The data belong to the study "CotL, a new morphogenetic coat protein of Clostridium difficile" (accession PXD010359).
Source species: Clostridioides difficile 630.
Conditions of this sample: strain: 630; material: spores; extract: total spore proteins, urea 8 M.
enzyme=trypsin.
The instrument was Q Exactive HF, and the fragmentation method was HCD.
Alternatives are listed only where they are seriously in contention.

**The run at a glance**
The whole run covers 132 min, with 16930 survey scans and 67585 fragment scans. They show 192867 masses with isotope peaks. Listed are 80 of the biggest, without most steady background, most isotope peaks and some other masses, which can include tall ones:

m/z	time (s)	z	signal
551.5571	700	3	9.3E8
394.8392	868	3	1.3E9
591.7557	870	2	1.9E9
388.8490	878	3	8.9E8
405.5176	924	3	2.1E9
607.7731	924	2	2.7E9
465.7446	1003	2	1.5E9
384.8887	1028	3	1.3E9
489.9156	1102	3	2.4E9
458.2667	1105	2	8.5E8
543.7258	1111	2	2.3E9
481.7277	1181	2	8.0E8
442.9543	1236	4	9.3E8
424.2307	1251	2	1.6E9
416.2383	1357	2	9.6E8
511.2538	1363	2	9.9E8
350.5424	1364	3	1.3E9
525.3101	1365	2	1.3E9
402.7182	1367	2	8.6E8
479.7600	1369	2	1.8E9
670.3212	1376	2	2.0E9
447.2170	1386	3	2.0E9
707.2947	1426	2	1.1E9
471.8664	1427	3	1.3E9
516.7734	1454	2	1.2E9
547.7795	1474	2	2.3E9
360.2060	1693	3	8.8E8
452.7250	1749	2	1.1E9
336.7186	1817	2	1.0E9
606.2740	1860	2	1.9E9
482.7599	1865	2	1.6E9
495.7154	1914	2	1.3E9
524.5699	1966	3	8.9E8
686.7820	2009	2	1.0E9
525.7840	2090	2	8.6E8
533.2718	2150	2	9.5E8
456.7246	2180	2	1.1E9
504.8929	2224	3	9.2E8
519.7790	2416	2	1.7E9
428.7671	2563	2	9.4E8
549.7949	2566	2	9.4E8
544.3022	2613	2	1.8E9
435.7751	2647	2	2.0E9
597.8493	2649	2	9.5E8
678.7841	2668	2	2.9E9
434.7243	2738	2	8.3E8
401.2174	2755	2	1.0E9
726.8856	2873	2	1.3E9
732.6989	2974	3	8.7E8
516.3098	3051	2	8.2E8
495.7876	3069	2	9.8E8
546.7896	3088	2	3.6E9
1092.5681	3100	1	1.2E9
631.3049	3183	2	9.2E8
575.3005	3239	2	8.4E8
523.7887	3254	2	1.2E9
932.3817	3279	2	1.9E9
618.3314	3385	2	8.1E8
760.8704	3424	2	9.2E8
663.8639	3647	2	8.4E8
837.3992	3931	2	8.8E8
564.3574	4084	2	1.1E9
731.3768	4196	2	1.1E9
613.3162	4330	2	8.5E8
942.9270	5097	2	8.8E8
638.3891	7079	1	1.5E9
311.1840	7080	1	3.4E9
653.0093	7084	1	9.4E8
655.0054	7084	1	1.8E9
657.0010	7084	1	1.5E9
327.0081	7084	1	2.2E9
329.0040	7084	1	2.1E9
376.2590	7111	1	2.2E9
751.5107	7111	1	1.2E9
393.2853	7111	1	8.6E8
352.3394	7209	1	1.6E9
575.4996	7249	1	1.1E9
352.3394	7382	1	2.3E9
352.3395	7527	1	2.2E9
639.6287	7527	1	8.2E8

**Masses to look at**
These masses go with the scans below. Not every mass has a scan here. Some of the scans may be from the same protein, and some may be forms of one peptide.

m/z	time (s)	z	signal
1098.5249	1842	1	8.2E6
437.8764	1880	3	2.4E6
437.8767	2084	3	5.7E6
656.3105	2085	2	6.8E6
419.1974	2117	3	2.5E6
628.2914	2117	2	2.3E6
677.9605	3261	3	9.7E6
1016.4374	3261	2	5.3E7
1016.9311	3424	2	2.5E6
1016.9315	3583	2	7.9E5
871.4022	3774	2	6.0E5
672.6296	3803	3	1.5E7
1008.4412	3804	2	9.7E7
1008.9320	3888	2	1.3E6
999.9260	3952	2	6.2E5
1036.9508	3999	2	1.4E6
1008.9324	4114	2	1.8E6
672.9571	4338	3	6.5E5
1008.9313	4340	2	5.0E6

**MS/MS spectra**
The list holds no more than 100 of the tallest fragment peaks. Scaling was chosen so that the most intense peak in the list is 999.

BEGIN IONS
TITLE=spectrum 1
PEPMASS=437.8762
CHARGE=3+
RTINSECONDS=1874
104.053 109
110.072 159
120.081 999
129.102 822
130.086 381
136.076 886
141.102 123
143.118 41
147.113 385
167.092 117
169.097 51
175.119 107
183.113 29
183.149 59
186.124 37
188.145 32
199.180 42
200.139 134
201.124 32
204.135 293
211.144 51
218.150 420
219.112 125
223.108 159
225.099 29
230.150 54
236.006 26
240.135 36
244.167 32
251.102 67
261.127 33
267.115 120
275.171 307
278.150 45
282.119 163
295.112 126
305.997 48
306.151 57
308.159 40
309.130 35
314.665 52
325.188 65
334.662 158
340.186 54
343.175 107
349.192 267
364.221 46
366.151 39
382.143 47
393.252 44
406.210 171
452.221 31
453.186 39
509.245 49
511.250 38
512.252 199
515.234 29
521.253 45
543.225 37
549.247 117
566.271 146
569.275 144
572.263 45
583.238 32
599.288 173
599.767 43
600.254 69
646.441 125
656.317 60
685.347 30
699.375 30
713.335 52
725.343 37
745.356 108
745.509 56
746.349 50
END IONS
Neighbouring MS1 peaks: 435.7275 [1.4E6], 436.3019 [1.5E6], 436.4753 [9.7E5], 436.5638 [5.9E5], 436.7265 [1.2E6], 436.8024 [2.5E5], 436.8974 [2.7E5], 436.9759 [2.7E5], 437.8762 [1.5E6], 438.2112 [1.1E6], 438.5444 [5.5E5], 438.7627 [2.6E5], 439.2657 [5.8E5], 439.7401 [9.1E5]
Marked peaks:
147.113,y1
218.150,y2
349.192,y3
512.252,y4
599.288,y5
746.349,y6
599.767,y10 2+
201.124,b2
452.221,b4
566.271,b5
713.335,b6
129.102,y1-H2O
130.086,y1-NH3
200.139,y2-H2O
183.113,b2-H2O
549.247,b5-NH3
223.108,internal-SY-CO
251.102,internal-SY
267.115,internal-YM-CO
282.119,internal-SH(cam)
295.112,internal-YM
366.151,internal-H(cam)GN
382.143,internal-SYM
453.186,internal-SH(cam)GN
104.053,Imm-M
110.072,Imm-H
120.081,Imm-F
136.076,Imm-Y
Putative peptide: LSH(cam)GNFSYMAK
Posterior probability: 0.45
Close rivals: (cam)-LSHGNFSYMAK [0.30]
The site of the modification is ambiguous.

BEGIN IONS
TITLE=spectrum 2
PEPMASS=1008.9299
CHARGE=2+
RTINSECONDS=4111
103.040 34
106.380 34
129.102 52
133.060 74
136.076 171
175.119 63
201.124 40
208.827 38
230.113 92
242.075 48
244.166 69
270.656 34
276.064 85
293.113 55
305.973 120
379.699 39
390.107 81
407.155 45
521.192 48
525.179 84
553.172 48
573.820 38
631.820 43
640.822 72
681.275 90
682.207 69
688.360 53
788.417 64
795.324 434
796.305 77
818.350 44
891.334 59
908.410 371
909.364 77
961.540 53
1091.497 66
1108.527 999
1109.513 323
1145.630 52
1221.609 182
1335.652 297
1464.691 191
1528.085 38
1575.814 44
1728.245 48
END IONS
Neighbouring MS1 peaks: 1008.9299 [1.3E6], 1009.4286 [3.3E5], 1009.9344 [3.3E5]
Marked peaks:
175.119,y1
681.275,y5
795.324,y6
908.410,y7
1108.527,y9
1221.609,y10
1335.652,y11
1464.691,y12
276.064,b2
390.107,b4
553.172,b5
682.207,b6
1091.497,y9-NH3
891.334,b8-H2O
525.179,a5
201.124,internal-VT
293.113,internal-YE
407.155,internal-YEN
136.076,Imm-Y
Putative peptide: N(deam)C(cam)GGYENIVTLNNC(cam)MTR
Posterior probability: 0.99
Close rivals: -

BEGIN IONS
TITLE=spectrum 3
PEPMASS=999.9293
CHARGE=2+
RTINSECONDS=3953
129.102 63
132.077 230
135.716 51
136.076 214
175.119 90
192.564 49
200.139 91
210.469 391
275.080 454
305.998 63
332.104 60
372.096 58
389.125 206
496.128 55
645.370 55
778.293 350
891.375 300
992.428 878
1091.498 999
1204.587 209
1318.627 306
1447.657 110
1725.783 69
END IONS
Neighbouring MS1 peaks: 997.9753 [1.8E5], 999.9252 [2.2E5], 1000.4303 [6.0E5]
Marked peaks:
175.119,y1
778.293,y6
891.375,y7
992.428,y8
1091.498,y9
1204.587,y10
1318.627,y11
1447.657,y12
275.080,b2
332.104,b3
389.125,b4
372.096,b4-NH3
136.076,Imm-Y
Putative peptide: NC(cam)GGYENIVTLN(-nh3)NC(cam)MTR
Posterior probability: 0.35
Close rivals: NC(cam)GGYENIVTLNN(-nh3)C(cam)MTR [0.35]
The site of the modification is ambiguous.

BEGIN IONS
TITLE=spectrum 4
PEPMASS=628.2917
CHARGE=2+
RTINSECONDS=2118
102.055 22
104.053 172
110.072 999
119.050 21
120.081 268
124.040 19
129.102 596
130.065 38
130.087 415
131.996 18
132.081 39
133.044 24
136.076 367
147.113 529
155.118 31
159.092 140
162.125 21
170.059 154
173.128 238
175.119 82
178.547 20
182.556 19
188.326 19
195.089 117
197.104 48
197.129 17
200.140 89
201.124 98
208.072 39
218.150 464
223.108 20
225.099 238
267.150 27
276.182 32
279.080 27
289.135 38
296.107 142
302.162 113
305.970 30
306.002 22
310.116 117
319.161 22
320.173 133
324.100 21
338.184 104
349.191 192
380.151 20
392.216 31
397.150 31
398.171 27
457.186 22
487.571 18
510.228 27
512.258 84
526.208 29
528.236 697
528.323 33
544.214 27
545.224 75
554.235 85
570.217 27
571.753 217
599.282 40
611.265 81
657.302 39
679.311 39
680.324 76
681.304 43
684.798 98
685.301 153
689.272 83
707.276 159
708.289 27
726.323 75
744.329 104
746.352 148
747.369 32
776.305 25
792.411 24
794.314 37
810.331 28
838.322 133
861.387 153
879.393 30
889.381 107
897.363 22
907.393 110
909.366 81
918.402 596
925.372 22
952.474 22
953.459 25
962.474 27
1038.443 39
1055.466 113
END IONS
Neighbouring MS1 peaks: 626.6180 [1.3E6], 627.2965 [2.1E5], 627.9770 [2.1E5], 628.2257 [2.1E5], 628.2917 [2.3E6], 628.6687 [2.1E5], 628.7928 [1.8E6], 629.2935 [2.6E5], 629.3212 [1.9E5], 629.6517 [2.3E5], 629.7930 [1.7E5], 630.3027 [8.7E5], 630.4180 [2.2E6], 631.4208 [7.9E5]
Marked peaks:
147.113,y1
218.150,y2
349.191,y3
512.258,y4
599.282,y5
746.352,y6
861.387,y7
918.402,y8
1055.466,y9
528.236,y9 2+
571.753,y10 2+
201.124,b2
338.184,b3
510.228,b5
657.302,b6
744.329,b7
907.393,b8
1038.443,b9
129.102,y1-H2O
130.087,y1-NH3
200.140,y2-H2O
320.173,b3-H2O
726.323,b7-H2O
889.381,b8-H2O
173.128,a2
195.089,internal-HG
197.104,internal-SH-CO
225.099,internal-SH
310.116,internal-HGN(deam)
397.150,internal-SHGN(deam)
398.171,internal-FSY
457.186,internal-HGN(deam)F
104.053,Imm-M
110.072,Imm-H
120.081,Imm-F
136.076,Imm-Y
Putative peptide: LSHGN(deam)FSYMAK
Posterior probability: 0.99
Close rivals: -

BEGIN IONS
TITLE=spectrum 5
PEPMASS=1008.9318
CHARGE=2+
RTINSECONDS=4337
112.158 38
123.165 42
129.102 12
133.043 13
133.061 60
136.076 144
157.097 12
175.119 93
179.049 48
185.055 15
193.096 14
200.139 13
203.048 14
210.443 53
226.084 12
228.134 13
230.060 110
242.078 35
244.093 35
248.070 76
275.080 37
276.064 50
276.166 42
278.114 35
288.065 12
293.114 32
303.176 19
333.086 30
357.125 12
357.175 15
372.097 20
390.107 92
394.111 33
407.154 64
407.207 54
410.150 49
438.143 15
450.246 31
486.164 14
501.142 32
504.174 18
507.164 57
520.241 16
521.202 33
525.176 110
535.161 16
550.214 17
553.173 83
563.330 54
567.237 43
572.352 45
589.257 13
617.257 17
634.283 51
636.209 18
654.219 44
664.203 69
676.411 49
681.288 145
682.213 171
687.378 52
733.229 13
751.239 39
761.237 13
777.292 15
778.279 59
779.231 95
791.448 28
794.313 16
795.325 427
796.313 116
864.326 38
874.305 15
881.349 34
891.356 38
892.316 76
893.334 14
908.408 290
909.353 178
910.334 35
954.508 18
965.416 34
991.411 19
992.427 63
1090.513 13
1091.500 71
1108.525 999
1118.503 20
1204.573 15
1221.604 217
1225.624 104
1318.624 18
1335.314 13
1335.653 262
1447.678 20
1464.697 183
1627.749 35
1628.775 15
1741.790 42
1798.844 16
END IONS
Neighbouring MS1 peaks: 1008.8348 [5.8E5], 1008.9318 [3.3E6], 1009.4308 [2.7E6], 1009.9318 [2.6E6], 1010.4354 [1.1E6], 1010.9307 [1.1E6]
The same precursor as scan 2, but 4 min later. The peaks in common include scan 2's y1, y5, y6, y7, y9, y10, y11 and y12.
Marked peaks:
175.119,y1
276.166,y2
407.207,y3
567.237,y4
681.288,y5
795.325,y6
908.408,y7
1108.525,y9
1221.604,y10
1335.653,y11
1464.697,y12
1627.749,y13
1741.790,y15
276.064,b2
333.086,b3
390.107,b4
553.173,b5
682.213,b6
909.353,b8
550.214,y4-NH3
992.427,y8-NH3
1090.513,y9-H2O
1091.500,y9-NH3
1204.573,y10-NH3
1318.624,y11-NH3
1447.678,y12-NH3
372.097,b4-H2O
535.161,b5-H2O
664.203,b6-H2O
779.231,b7-NH3
892.316,b8-NH3
248.070,a2
525.176,a5
654.219,a6
881.349,a8
200.139,internal-NI-CO
226.084,internal-EN-H2O
228.134,internal-NI
244.093,internal-EN
275.080,internal-NC(cam)
278.114,internal-GGY
293.114,internal-YE
357.175,internal-ENI
407.154,internal-YEN
438.143,internal-C(cam)GGY
520.241,internal-YENI
133.043,Imm-C(cam)
136.076,Imm-Y
Putative peptide: N(deam)C(cam)GGYENIVTLNNC(cam)MTR
Posterior probability: 0.99
Close rivals: -

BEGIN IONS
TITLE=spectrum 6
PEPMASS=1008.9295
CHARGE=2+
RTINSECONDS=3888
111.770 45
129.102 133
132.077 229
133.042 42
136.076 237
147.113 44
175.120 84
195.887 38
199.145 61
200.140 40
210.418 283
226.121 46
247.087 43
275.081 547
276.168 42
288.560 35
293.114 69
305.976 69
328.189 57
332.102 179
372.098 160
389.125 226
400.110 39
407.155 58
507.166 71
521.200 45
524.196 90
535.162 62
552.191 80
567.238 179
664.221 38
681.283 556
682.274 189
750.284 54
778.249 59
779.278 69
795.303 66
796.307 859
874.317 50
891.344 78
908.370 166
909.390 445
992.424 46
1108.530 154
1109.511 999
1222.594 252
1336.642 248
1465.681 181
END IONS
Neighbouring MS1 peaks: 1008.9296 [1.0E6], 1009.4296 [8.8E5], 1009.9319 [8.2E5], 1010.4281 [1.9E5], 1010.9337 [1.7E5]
Same precursor as scan 5, but 7 min earlier. A modification may sit on another residue here, which would move the fragments between the two sites. The peaks in common include scan 5's y1, y2, y4 and y5.
Marked peaks:
175.120,y1
276.168,y2
567.238,y4
681.283,y5
796.307,y6
909.390,y7
1109.511,y9
1222.594,y10
1336.642,y11
1465.681,y12
275.081,b2
332.102,b3
389.125,b4
552.191,b5
908.370,b8
779.278,y6-NH3
992.424,y8-H2O
372.098,b4-NH3
535.162,b5-NH3
778.249,b7-NH3
891.344,b8-NH3
247.087,a2
524.196,a5
293.114,internal-YE
407.155,internal-YEN
133.042,Imm-C(cam)
136.076,Imm-Y
Putative peptide: NC(cam)GGYENIVTLN(deam)NC(cam)MTR
Posterior probability: 0.60
Close rivals: NC(cam)GGYENIVTLNN(deam)C(cam)MTR [0.40]
The site of the modification is ambiguous.

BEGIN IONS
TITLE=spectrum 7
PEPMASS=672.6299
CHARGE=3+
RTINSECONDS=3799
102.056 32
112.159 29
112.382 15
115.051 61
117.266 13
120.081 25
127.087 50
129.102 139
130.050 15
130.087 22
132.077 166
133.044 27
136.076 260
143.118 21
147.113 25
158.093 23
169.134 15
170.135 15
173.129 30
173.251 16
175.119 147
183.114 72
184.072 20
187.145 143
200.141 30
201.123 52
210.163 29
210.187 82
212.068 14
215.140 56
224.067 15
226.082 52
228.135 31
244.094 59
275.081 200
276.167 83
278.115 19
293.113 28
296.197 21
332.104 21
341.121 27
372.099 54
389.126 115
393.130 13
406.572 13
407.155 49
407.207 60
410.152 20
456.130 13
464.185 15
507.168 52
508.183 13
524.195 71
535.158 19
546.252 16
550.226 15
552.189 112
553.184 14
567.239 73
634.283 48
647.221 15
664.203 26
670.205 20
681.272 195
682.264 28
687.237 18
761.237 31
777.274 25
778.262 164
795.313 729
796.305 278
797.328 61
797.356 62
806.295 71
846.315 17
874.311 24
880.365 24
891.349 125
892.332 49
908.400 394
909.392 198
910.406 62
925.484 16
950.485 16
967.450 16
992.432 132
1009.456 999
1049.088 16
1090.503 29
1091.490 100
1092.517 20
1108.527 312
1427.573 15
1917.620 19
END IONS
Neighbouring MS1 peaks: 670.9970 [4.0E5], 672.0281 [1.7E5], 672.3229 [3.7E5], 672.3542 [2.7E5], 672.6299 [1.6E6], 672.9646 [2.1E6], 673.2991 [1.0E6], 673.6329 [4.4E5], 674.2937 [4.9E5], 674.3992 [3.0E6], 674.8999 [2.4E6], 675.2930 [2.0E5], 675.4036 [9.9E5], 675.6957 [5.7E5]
Against scan 2, this peptide measures about 0.98 Da lighter. The peaks in common include that scan's y1 and y9. Shifted by that mass: scan 2's b2 to 275.081, b4 to 389.126, b5 to 552.189.
Marked peaks:
175.119,y1
276.167,y2
407.207,y3
567.239,y4
1009.456,y8
1108.527,y9
275.081,b2
332.104,b3
389.126,b4
552.189,b5
158.093,y1-NH3
992.432,y8-NH3
1091.490,y9-NH3
546.252,y9-NH3 2+
372.099,b4-NH3
535.158,b5-NH3
664.203,b6-NH3
524.195,a5
115.051,internal-GG
173.129,internal-VT-CO
183.114,internal-VT-H2O
187.145,internal-TL-CO
200.141,internal-NI-CO
201.123,internal-VT
215.140,internal-TL
226.082,internal-EN-H2O
228.135,internal-NI
244.094,internal-EN
278.115,internal-GGY
293.113,internal-YE
393.130,internal-C(cam)MT
407.155,internal-YEN
507.168,internal-NC(cam)MT
102.056,Imm-E
133.044,Imm-C(cam)
136.076,Imm-Y
Putative peptide: NC(cam)GGYENIVTLNNC(cam)MTR
Posterior probability: 0.99
Close rivals: -

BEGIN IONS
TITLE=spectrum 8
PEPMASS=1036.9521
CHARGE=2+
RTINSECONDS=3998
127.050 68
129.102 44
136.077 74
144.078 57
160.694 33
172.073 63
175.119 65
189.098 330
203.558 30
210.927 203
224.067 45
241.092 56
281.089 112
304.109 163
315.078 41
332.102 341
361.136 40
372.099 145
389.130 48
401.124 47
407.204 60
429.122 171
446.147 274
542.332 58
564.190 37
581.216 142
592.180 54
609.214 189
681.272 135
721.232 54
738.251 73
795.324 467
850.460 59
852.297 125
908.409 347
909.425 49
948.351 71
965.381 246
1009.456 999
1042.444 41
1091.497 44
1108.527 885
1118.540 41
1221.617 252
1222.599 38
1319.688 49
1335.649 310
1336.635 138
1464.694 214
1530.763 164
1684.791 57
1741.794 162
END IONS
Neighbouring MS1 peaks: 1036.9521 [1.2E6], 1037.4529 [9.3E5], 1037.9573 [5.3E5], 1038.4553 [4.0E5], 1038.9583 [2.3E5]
Against scan 7, this peptide measures about 57.02 Da heavier. Recurring here: that scan's y1, y3, y8 and y9. Shifted by that mass: that scan's b2 to 332.102, b3 to 389.130, b4 to 446.147, b5 to 609.214.
Marked peaks:
175.119,y1
407.204,y3
681.272,y5
795.324,y6
908.409,y7
1009.456,y8
1108.527,y9
1221.617,y10
1335.649,y11
1464.694,y12
1684.791,y14
1741.794,y15
172.073,b1
332.102,b2
389.130,b3
446.147,b4
609.214,b5
738.251,b6
852.297,b7
965.381,b8
1091.497,y9-NH3
315.078,b2-NH3
372.099,b3-NH3
429.122,b4-NH3
592.180,b5-NH3
721.232,b6-NH3
948.351,b8-NH3
144.078,a1
304.109,a2
581.216,a5
136.077,Imm-Y
Putative peptide: (cam)-NC(cam)GGYENIVTLNNC(cam)MTR
Posterior probability: 0.75
Close rivals: -

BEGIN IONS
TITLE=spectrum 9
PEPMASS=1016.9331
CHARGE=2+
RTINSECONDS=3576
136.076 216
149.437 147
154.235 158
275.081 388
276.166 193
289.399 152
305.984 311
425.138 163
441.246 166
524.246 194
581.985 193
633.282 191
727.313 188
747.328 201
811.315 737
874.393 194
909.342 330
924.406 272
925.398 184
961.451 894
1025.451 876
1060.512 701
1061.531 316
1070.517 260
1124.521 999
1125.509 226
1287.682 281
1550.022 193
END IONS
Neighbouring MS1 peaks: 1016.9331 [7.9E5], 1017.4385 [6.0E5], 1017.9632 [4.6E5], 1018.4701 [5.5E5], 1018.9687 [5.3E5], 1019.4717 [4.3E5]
Relative to scan 5, the neutral mass is about 16.00 Da heavier. The peaks in common include that scan's b8 and y2. Moved by the same mass: scan 5's y6 to 811.315, y7 to 924.406, y9 to 1124.521.
Marked peaks:
276.166,y2
811.315,y6
924.406,y7
1025.451,y8
1124.521,y9
275.081,b2
909.342,b8
633.282,y5-CH4SO
961.451,y8-CH4SO
136.076,Imm-Y
Putative peptide: NC(cam)GGYEN(deam)IVTLNNC(cam)M(ox)TR
Posterior probability: 0.65
Close rivals: NC(cam)GGYENIVTLNNC(cam)M(ox)TR isolated at M+1 [0.15]; N(deam)C(cam)GGYENIVTLNNC(cam)M(ox)TR [0.10]
The extra dalton could be deamidation or an isotope peak.

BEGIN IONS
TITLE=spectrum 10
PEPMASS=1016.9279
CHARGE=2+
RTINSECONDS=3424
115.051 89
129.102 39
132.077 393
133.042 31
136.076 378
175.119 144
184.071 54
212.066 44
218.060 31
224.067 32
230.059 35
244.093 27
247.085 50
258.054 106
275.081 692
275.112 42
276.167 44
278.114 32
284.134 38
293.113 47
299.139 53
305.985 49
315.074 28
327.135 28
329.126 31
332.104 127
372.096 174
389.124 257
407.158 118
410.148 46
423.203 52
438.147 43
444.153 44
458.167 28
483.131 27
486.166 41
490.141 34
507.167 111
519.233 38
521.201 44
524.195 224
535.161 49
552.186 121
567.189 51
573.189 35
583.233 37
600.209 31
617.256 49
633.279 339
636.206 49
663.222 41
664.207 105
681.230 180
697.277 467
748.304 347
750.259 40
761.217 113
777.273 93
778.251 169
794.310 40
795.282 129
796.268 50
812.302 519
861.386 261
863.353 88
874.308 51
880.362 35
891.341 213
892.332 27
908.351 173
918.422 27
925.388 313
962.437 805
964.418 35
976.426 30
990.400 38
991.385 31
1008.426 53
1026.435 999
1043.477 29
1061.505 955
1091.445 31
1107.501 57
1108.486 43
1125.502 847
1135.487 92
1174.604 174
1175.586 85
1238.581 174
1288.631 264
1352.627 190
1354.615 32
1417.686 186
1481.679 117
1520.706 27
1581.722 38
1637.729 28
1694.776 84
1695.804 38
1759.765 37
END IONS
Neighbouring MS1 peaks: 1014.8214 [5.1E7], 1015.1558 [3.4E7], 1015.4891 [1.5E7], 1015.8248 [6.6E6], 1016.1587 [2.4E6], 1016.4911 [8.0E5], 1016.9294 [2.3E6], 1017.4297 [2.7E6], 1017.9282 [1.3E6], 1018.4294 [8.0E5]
Compared with scan 5, this peptide measures about 15.99 Da heavier. The peaks in common include that scan's y1 and y2. Moved by the same mass: scan 5's y3 to 423.203, y4 to 583.233, y5 to 697.277.
Marked peaks:
175.119,y1
276.167,y2
423.203,y3
583.233,y4
697.277,y5
812.302,y6
925.388,y7
1026.435,y8
1125.502,y9
1238.581,y10
1352.627,y11
1481.679,y12
275.081,b2
332.104,b3
389.124,b4
552.186,b5
681.230,b6
908.351,b8
519.233,y4-CH4SO
633.279,y5-CH4SO
748.304,y6-CH4SO
861.386,y7-CH4SO
962.437,y8-CH4SO
1061.505,y9-CH4SO
1107.501,y9-H2O
1288.631,y11-CH4SO
1694.776,y15-CH4SO
258.054,b2-NH3
315.074,b3-NH3
372.096,b4-NH3
535.161,b5-NH3
663.222,b6-H2O
664.207,b6-NH3
778.251,b7-NH3
990.400,b9-NH3
1091.445,b10-NH3
247.085,a2
524.195,a5
880.362,a8
1008.426,prec-NH3 2+
115.051,internal-GG
218.060,internal-C(cam)G
244.093,internal-EN
278.114,internal-GGY
293.113,internal-YE
407.158,internal-YEN
438.147,internal-C(cam)GGY
133.042,Imm-C(cam)
136.076,Imm-Y
Putative peptide: NC(cam)GGYENIVTLN(deam)NC(cam)M(ox)TR
Posterior probability: 0.98
Close rivals: -

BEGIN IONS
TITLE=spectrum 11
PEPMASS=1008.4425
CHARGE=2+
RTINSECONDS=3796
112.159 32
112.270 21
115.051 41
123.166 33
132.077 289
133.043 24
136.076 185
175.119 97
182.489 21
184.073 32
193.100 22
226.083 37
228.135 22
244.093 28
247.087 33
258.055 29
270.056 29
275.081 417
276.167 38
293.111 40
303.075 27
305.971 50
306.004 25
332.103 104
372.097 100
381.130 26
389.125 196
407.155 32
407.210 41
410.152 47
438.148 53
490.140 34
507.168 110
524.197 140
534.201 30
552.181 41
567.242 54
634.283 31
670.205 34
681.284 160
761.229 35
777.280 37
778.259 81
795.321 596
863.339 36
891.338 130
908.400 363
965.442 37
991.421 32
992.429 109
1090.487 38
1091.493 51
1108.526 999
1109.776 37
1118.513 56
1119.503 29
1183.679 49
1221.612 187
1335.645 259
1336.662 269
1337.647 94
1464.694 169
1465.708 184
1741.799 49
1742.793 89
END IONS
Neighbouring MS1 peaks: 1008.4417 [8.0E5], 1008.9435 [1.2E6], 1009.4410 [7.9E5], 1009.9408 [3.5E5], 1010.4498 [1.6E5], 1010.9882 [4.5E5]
Same neutral mass as scan 7, at another charge and at about the same time. The peaks in common include that scan's b3, b4, b5, y1, y2, y3, y4 and y9.
Marked peaks:
175.119,y1
276.167,y2
407.210,y3
567.242,y4
681.284,y5
795.321,y6
908.400,y7
1108.526,y9
1221.612,y10
1335.645,y11
1464.694,y12
1741.799,y15
275.081,b2
332.103,b3
389.125,b4
552.181,b5
992.429,y8-NH3
1091.493,y9-NH3
258.055,b2-NH3
372.097,b4-NH3
778.259,b7-NH3
891.338,b8-NH3
247.087,a2
524.197,a5
115.051,internal-GG
226.083,internal-EN-H2O
228.135,internal-NI
244.093,internal-EN
293.111,internal-YE
407.155,internal-YEN
438.148,internal-C(cam)GGY
507.168,internal-NC(cam)MT
133.043,Imm-C(cam)
136.076,Imm-Y
1465.708,y12 isotope
1742.793,y15 isotope
Putative peptide: NC(cam)GGYENIVTLNNC(cam)MTR
Posterior probability: 0.99
Close rivals: -

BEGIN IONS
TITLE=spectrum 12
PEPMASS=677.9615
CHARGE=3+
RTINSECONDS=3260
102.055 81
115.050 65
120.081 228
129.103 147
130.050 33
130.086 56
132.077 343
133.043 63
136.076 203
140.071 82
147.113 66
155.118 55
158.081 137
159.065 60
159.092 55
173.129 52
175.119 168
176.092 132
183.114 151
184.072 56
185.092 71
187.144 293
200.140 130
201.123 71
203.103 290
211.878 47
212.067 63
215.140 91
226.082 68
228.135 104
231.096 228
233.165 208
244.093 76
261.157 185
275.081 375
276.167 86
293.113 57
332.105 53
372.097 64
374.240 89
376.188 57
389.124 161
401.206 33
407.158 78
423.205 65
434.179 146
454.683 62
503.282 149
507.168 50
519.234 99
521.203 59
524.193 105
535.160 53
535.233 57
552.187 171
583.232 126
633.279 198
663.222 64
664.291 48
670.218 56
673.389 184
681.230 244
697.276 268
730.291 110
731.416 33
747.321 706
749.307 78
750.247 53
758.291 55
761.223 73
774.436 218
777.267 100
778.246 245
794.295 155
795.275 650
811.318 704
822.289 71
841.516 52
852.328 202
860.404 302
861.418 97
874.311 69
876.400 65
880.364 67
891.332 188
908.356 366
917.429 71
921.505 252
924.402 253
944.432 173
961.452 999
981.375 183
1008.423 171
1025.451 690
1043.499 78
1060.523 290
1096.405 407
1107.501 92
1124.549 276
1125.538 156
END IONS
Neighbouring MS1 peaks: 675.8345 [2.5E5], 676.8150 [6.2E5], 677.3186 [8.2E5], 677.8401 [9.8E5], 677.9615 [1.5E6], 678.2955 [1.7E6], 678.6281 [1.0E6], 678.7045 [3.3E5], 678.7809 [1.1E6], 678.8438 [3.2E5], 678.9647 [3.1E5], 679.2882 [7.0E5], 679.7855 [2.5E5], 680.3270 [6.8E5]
Compared with scan 10, the neutral mass is about 0.98 Da lighter. Recurring here: scan 10's b5, b6, b8, y1, y2, y3, y4 and y5. Shifted by that mass: that scan's y6 to 811.318, y7 to 924.402, y8 to 1025.451.
Marked peaks:
175.119,y1
276.167,y2
423.205,y3
583.232,y4
697.276,y5
811.318,y6
924.402,y7
1025.451,y8
275.081,b2
332.105,b3
389.124,b4
552.187,b5
681.230,b6
795.275,b7
908.356,b8
519.234,y4-CH4SO
633.279,y5-CH4SO
747.321,y6-CH4SO
794.295,y6-NH3
860.404,y7-CH4SO
961.452,y8-CH4SO
1008.423,y8-NH3
1060.523,y9-CH4SO
1107.501,y9-NH3
372.097,b4-NH3
535.160,b5-NH3
663.222,b6-H2O
777.267,b7-H2O
778.246,b7-NH3
891.332,b8-NH3
524.193,a5
880.364,a8
407.158,internal-YEN
102.055,Imm-E
133.043,Imm-C(cam)
136.076,Imm-Y
Putative peptide: NC(cam)GGYENIVTLNNC(cam)M(ox)TR
Posterior probability: 0.99
Close rivals: -

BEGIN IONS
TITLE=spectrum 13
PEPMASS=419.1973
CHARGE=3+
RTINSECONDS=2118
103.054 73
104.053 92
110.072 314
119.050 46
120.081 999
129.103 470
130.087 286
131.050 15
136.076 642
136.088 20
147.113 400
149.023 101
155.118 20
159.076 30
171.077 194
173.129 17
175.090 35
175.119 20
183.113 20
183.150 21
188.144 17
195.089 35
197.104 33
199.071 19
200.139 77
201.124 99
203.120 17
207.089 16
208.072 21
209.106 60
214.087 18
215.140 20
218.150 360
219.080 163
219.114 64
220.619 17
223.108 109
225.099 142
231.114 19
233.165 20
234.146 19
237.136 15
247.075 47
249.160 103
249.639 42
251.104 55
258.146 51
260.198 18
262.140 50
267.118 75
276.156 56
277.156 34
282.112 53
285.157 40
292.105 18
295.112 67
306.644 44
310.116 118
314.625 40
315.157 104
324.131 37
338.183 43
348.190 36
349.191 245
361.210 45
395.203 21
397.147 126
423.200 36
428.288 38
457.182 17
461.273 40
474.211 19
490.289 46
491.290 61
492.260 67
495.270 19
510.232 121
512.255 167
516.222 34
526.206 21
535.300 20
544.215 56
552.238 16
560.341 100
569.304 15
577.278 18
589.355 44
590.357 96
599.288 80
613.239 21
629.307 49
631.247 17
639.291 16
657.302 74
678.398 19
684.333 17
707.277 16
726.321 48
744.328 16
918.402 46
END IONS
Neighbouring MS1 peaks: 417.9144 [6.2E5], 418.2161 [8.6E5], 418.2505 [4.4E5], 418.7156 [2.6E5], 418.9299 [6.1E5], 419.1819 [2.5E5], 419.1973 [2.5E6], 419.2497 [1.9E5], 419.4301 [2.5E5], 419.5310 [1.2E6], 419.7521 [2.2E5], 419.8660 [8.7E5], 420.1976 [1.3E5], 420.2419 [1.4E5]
The same neutral mass as scan 4, in a different charge state and at about the same time. Recurring here: that scan's b6, b7, y1, y2, y3, y4, y5 and y8.
Marked peaks:
147.113,y1
218.150,y2
349.191,y3
512.255,y4
599.288,y5
918.402,y8
201.124,b2
338.183,b3
395.203,b4
510.232,b5
657.302,b6
744.328,b7
129.103,y1-H2O
130.087,y1-NH3
200.139,y2-H2O
183.113,b2-H2O
639.291,b6-H2O
726.321,b7-H2O
173.129,a2
629.307,a6
195.089,internal-HG
197.104,internal-SH-CO
207.089,internal-SH-H2O
223.108,internal-SY-CO
225.099,internal-SH
251.104,internal-SY
267.118,internal-YM-CO
295.112,internal-YM
310.116,internal-HGN(deam)
397.147,internal-SHGN(deam)
457.182,internal-HGN(deam)F
104.053,Imm-M
110.072,Imm-H
120.081,Imm-F
136.076,Imm-Y
Putative peptide: LSHGN(deam)FSYMAK
Posterior probability: 0.99
Close rivals: -

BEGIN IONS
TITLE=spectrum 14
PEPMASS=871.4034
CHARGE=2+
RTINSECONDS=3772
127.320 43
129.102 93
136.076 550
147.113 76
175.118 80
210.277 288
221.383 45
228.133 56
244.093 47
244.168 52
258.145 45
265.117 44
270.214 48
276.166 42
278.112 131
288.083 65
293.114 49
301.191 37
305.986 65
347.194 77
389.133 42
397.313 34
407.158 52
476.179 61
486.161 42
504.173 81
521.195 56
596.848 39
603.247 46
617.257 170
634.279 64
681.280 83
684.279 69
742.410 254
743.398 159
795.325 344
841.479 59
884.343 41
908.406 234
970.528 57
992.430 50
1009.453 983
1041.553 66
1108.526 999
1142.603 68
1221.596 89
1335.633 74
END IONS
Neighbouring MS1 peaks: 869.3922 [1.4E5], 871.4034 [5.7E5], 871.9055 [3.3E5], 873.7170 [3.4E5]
Relative to scan 7, this peptide measures about 274.08 Da lighter. The peaks in common include that scan's y1, y2, y8 and y9. Moved by the same mass: scan 7's b5 to 278.112 (b3 here).
Marked peaks:
175.118,y1
276.166,y2
681.280,y5
795.325,y6
908.406,y7
1009.453,y8
1108.526,y9
1221.596,y10
1335.633,y11
278.112,b3
407.158,b4
521.195,b5
634.279,b6
992.430,y8-NH3
504.173,b5-NH3
617.257,b6-NH3
228.133,internal-NI
244.093,internal-EN
265.117,internal-YE-CO
293.114,internal-YE
136.076,Imm-Y
Putative peptide: GGYENIVTLNNC(cam)MTR
Posterior probability: 0.99
Close rivals: -

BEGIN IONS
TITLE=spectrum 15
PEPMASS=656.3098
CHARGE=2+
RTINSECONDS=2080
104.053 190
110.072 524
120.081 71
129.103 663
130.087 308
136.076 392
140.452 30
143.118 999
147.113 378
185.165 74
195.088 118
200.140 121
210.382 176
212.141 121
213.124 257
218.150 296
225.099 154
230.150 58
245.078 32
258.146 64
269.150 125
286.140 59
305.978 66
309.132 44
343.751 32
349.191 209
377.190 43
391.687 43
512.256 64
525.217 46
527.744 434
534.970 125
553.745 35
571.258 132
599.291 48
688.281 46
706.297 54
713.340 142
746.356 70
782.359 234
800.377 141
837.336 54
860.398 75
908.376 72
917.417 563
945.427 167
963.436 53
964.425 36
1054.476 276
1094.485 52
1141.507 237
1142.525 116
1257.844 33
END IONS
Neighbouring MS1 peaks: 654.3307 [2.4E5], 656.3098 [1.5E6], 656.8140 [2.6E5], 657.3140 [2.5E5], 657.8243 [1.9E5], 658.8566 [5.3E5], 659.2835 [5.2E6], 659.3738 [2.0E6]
Relative to scan 13, the neutral mass is about 56.03 Da heavier. The peaks in common include that scan's y1, y2, y3, y4 and y5. Moved by the same mass: scan 13's b6 to 713.340, b7 to 800.377.
Marked peaks:
147.113,y1
218.150,y2
349.191,y3
512.256,y4
599.291,y5
746.356,y6
860.398,y7
917.417,y8
1054.476,y9
527.744,y9 2+
1141.507,y10
571.258,y10 2+
258.146,b2
713.340,b6
800.377,b7
963.436,b8
1094.485,b9
129.103,y1-H2O
130.087,y1-NH3
200.140,y2-H2O
377.190,b3-H2O
782.359,b7-H2O
391.687,b7-H2O 2+
945.427,b8-H2O
143.118,a1
230.150,a2
195.088,internal-HG
225.099,internal-SH
309.132,internal-HGN
104.053,Imm-M
110.072,Imm-H
120.081,Imm-F
136.076,Imm-Y
Putative peptide: (cam)-LSHGNFSYMAK
Posterior probability: 0.85
Close rivals: -

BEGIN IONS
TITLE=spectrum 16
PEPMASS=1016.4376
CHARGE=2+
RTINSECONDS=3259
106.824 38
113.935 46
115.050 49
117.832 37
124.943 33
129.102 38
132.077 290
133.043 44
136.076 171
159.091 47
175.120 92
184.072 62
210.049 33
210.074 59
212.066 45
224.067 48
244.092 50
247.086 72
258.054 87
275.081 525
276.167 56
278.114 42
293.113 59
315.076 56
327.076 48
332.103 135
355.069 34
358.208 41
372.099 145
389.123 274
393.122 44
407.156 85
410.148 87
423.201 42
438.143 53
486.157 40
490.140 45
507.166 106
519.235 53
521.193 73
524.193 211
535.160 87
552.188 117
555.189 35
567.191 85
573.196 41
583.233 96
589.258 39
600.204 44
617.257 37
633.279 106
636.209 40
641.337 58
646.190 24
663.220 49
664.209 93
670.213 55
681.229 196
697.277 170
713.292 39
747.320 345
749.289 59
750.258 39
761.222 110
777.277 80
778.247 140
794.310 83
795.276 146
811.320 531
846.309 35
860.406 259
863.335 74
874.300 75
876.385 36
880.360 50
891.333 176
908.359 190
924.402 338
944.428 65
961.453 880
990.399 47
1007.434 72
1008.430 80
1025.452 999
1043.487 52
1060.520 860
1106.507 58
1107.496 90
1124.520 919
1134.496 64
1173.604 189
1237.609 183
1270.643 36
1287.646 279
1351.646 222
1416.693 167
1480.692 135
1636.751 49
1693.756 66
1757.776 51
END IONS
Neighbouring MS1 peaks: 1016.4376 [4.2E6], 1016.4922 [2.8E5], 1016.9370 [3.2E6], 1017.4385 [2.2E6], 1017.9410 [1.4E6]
Same neutral mass as scan 12, in a different charge state and at about the same time. Shared peaks include scan 12's y1, y2, y3, y4, y5, y6, y7 and y8.
Marked peaks:
175.120,y1
276.167,y2
423.201,y3
583.233,y4
697.277,y5
811.320,y6
924.402,y7
1025.452,y8
1124.520,y9
1237.609,y10
1351.646,y11
1480.692,y12
275.081,b2
332.103,b3
389.123,b4
552.188,b5
681.229,b6
795.276,b7
908.359,b8
1007.434,b9
519.235,y4-CH4SO
633.279,y5-CH4SO
747.320,y6-CH4SO
860.406,y7-CH4SO
961.453,y8-CH4SO
1008.430,y8-NH3
1060.520,y9-CH4SO
1106.507,y9-H2O
1107.496,y9-NH3
1173.604,y10-CH4SO
1287.646,y11-CH4SO
1416.693,y12-CH4SO
258.054,b2-NH3
315.076,b3-NH3
372.099,b4-NH3
535.160,b5-NH3
663.220,b6-H2O
664.209,b6-NH3
778.247,b7-NH3
891.333,b8-NH3
990.399,b9-NH3
247.086,a2
524.193,a5
880.360,a8
115.050,internal-GG
244.092,internal-EN
278.114,internal-GGY
293.113,internal-YE
407.156,internal-YEN
438.143,internal-C(cam)GGY
133.043,Imm-C(cam)
136.076,Imm-Y
Putative peptide: NC(cam)GGYENIVTLNNC(cam)M(ox)TR
Posterior probability: 0.99
Close rivals: -

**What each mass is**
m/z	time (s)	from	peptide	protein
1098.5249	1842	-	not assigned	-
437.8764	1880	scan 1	LSH(cam)GNFSYMAK (only a guess)	PTS system, glucose-like IIBC component (Q184S5), if the peptide is right
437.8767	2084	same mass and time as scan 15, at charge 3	(cam)-LSHGNFSYMAK	PTS system, glucose-like IIBC component (Q184S5)
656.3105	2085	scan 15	(cam)-LSHGNFSYMAK	PTS system, glucose-like IIBC component (Q184S5)
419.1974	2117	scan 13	LSHGN(deam)FSYMAK	PTS system, glucose-like IIBC component (Q184S5)
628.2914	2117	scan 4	LSHGN(deam)FSYMAK	PTS system, glucose-like IIBC component (Q184S5)
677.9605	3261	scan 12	NC(cam)GGYENIVTLNNC(cam)M(ox)TR	PTS system, glucose-like IIBC component (Q184S5)
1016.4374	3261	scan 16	NC(cam)GGYENIVTLNNC(cam)M(ox)TR	PTS system, glucose-like IIBC component (Q184S5)
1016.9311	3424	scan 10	NC(cam)GGYENIVTLN(deam)NC(cam)M(ox)TR	PTS system, glucose-like IIBC component (Q184S5)
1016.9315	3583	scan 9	NC(cam)GGYEN(deam)IVTLNNC(cam)M(ox)TR (uncertain)	PTS system, glucose-like IIBC component (Q184S5)
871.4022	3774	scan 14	GGYENIVTLNNC(cam)MTR	PTS system, glucose-like IIBC component (Q184S5)
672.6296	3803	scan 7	NC(cam)GGYENIVTLNNC(cam)MTR	PTS system, glucose-like IIBC component (Q184S5)
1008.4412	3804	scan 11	NC(cam)GGYENIVTLNNC(cam)MTR	PTS system, glucose-like IIBC component (Q184S5)
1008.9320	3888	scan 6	NC(cam)GGYENIVTLN(deam)NC(cam)MTR (site uncertain)	PTS system, glucose-like IIBC component (Q184S5)
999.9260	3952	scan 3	NC(cam)GGYENIVTLN(-nh3)NC(cam)MTR (only a guess)	PTS system, glucose-like IIBC component (Q184S5), if the peptide is right
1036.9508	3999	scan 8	(cam)-NC(cam)GGYENIVTLNNC(cam)MTR (uncertain)	PTS system, glucose-like IIBC component (Q184S5), if the peptide is right
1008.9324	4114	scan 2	N(deam)C(cam)GGYENIVTLNNC(cam)MTR	PTS system, glucose-like IIBC component (Q184S5)
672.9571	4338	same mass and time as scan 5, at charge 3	N(deam)C(cam)GGYENIVTLNNC(cam)MTR	PTS system, glucose-like IIBC component (Q184S5)
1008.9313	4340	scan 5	N(deam)C(cam)GGYENIVTLNNC(cam)MTR	PTS system, glucose-like IIBC component (Q184S5)

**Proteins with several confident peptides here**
- Scans 2, 4, 5, 6, 7, 9, 10, 11, 12, 13, 14, 15 and 16: 3 peptides of PTS system, glucose-like IIBC component (CD630_30890, Q184S5). These scans cover residues 384-394 and 399-415 of its 475 residues. Scans 1, 3 and 8 may belong here too.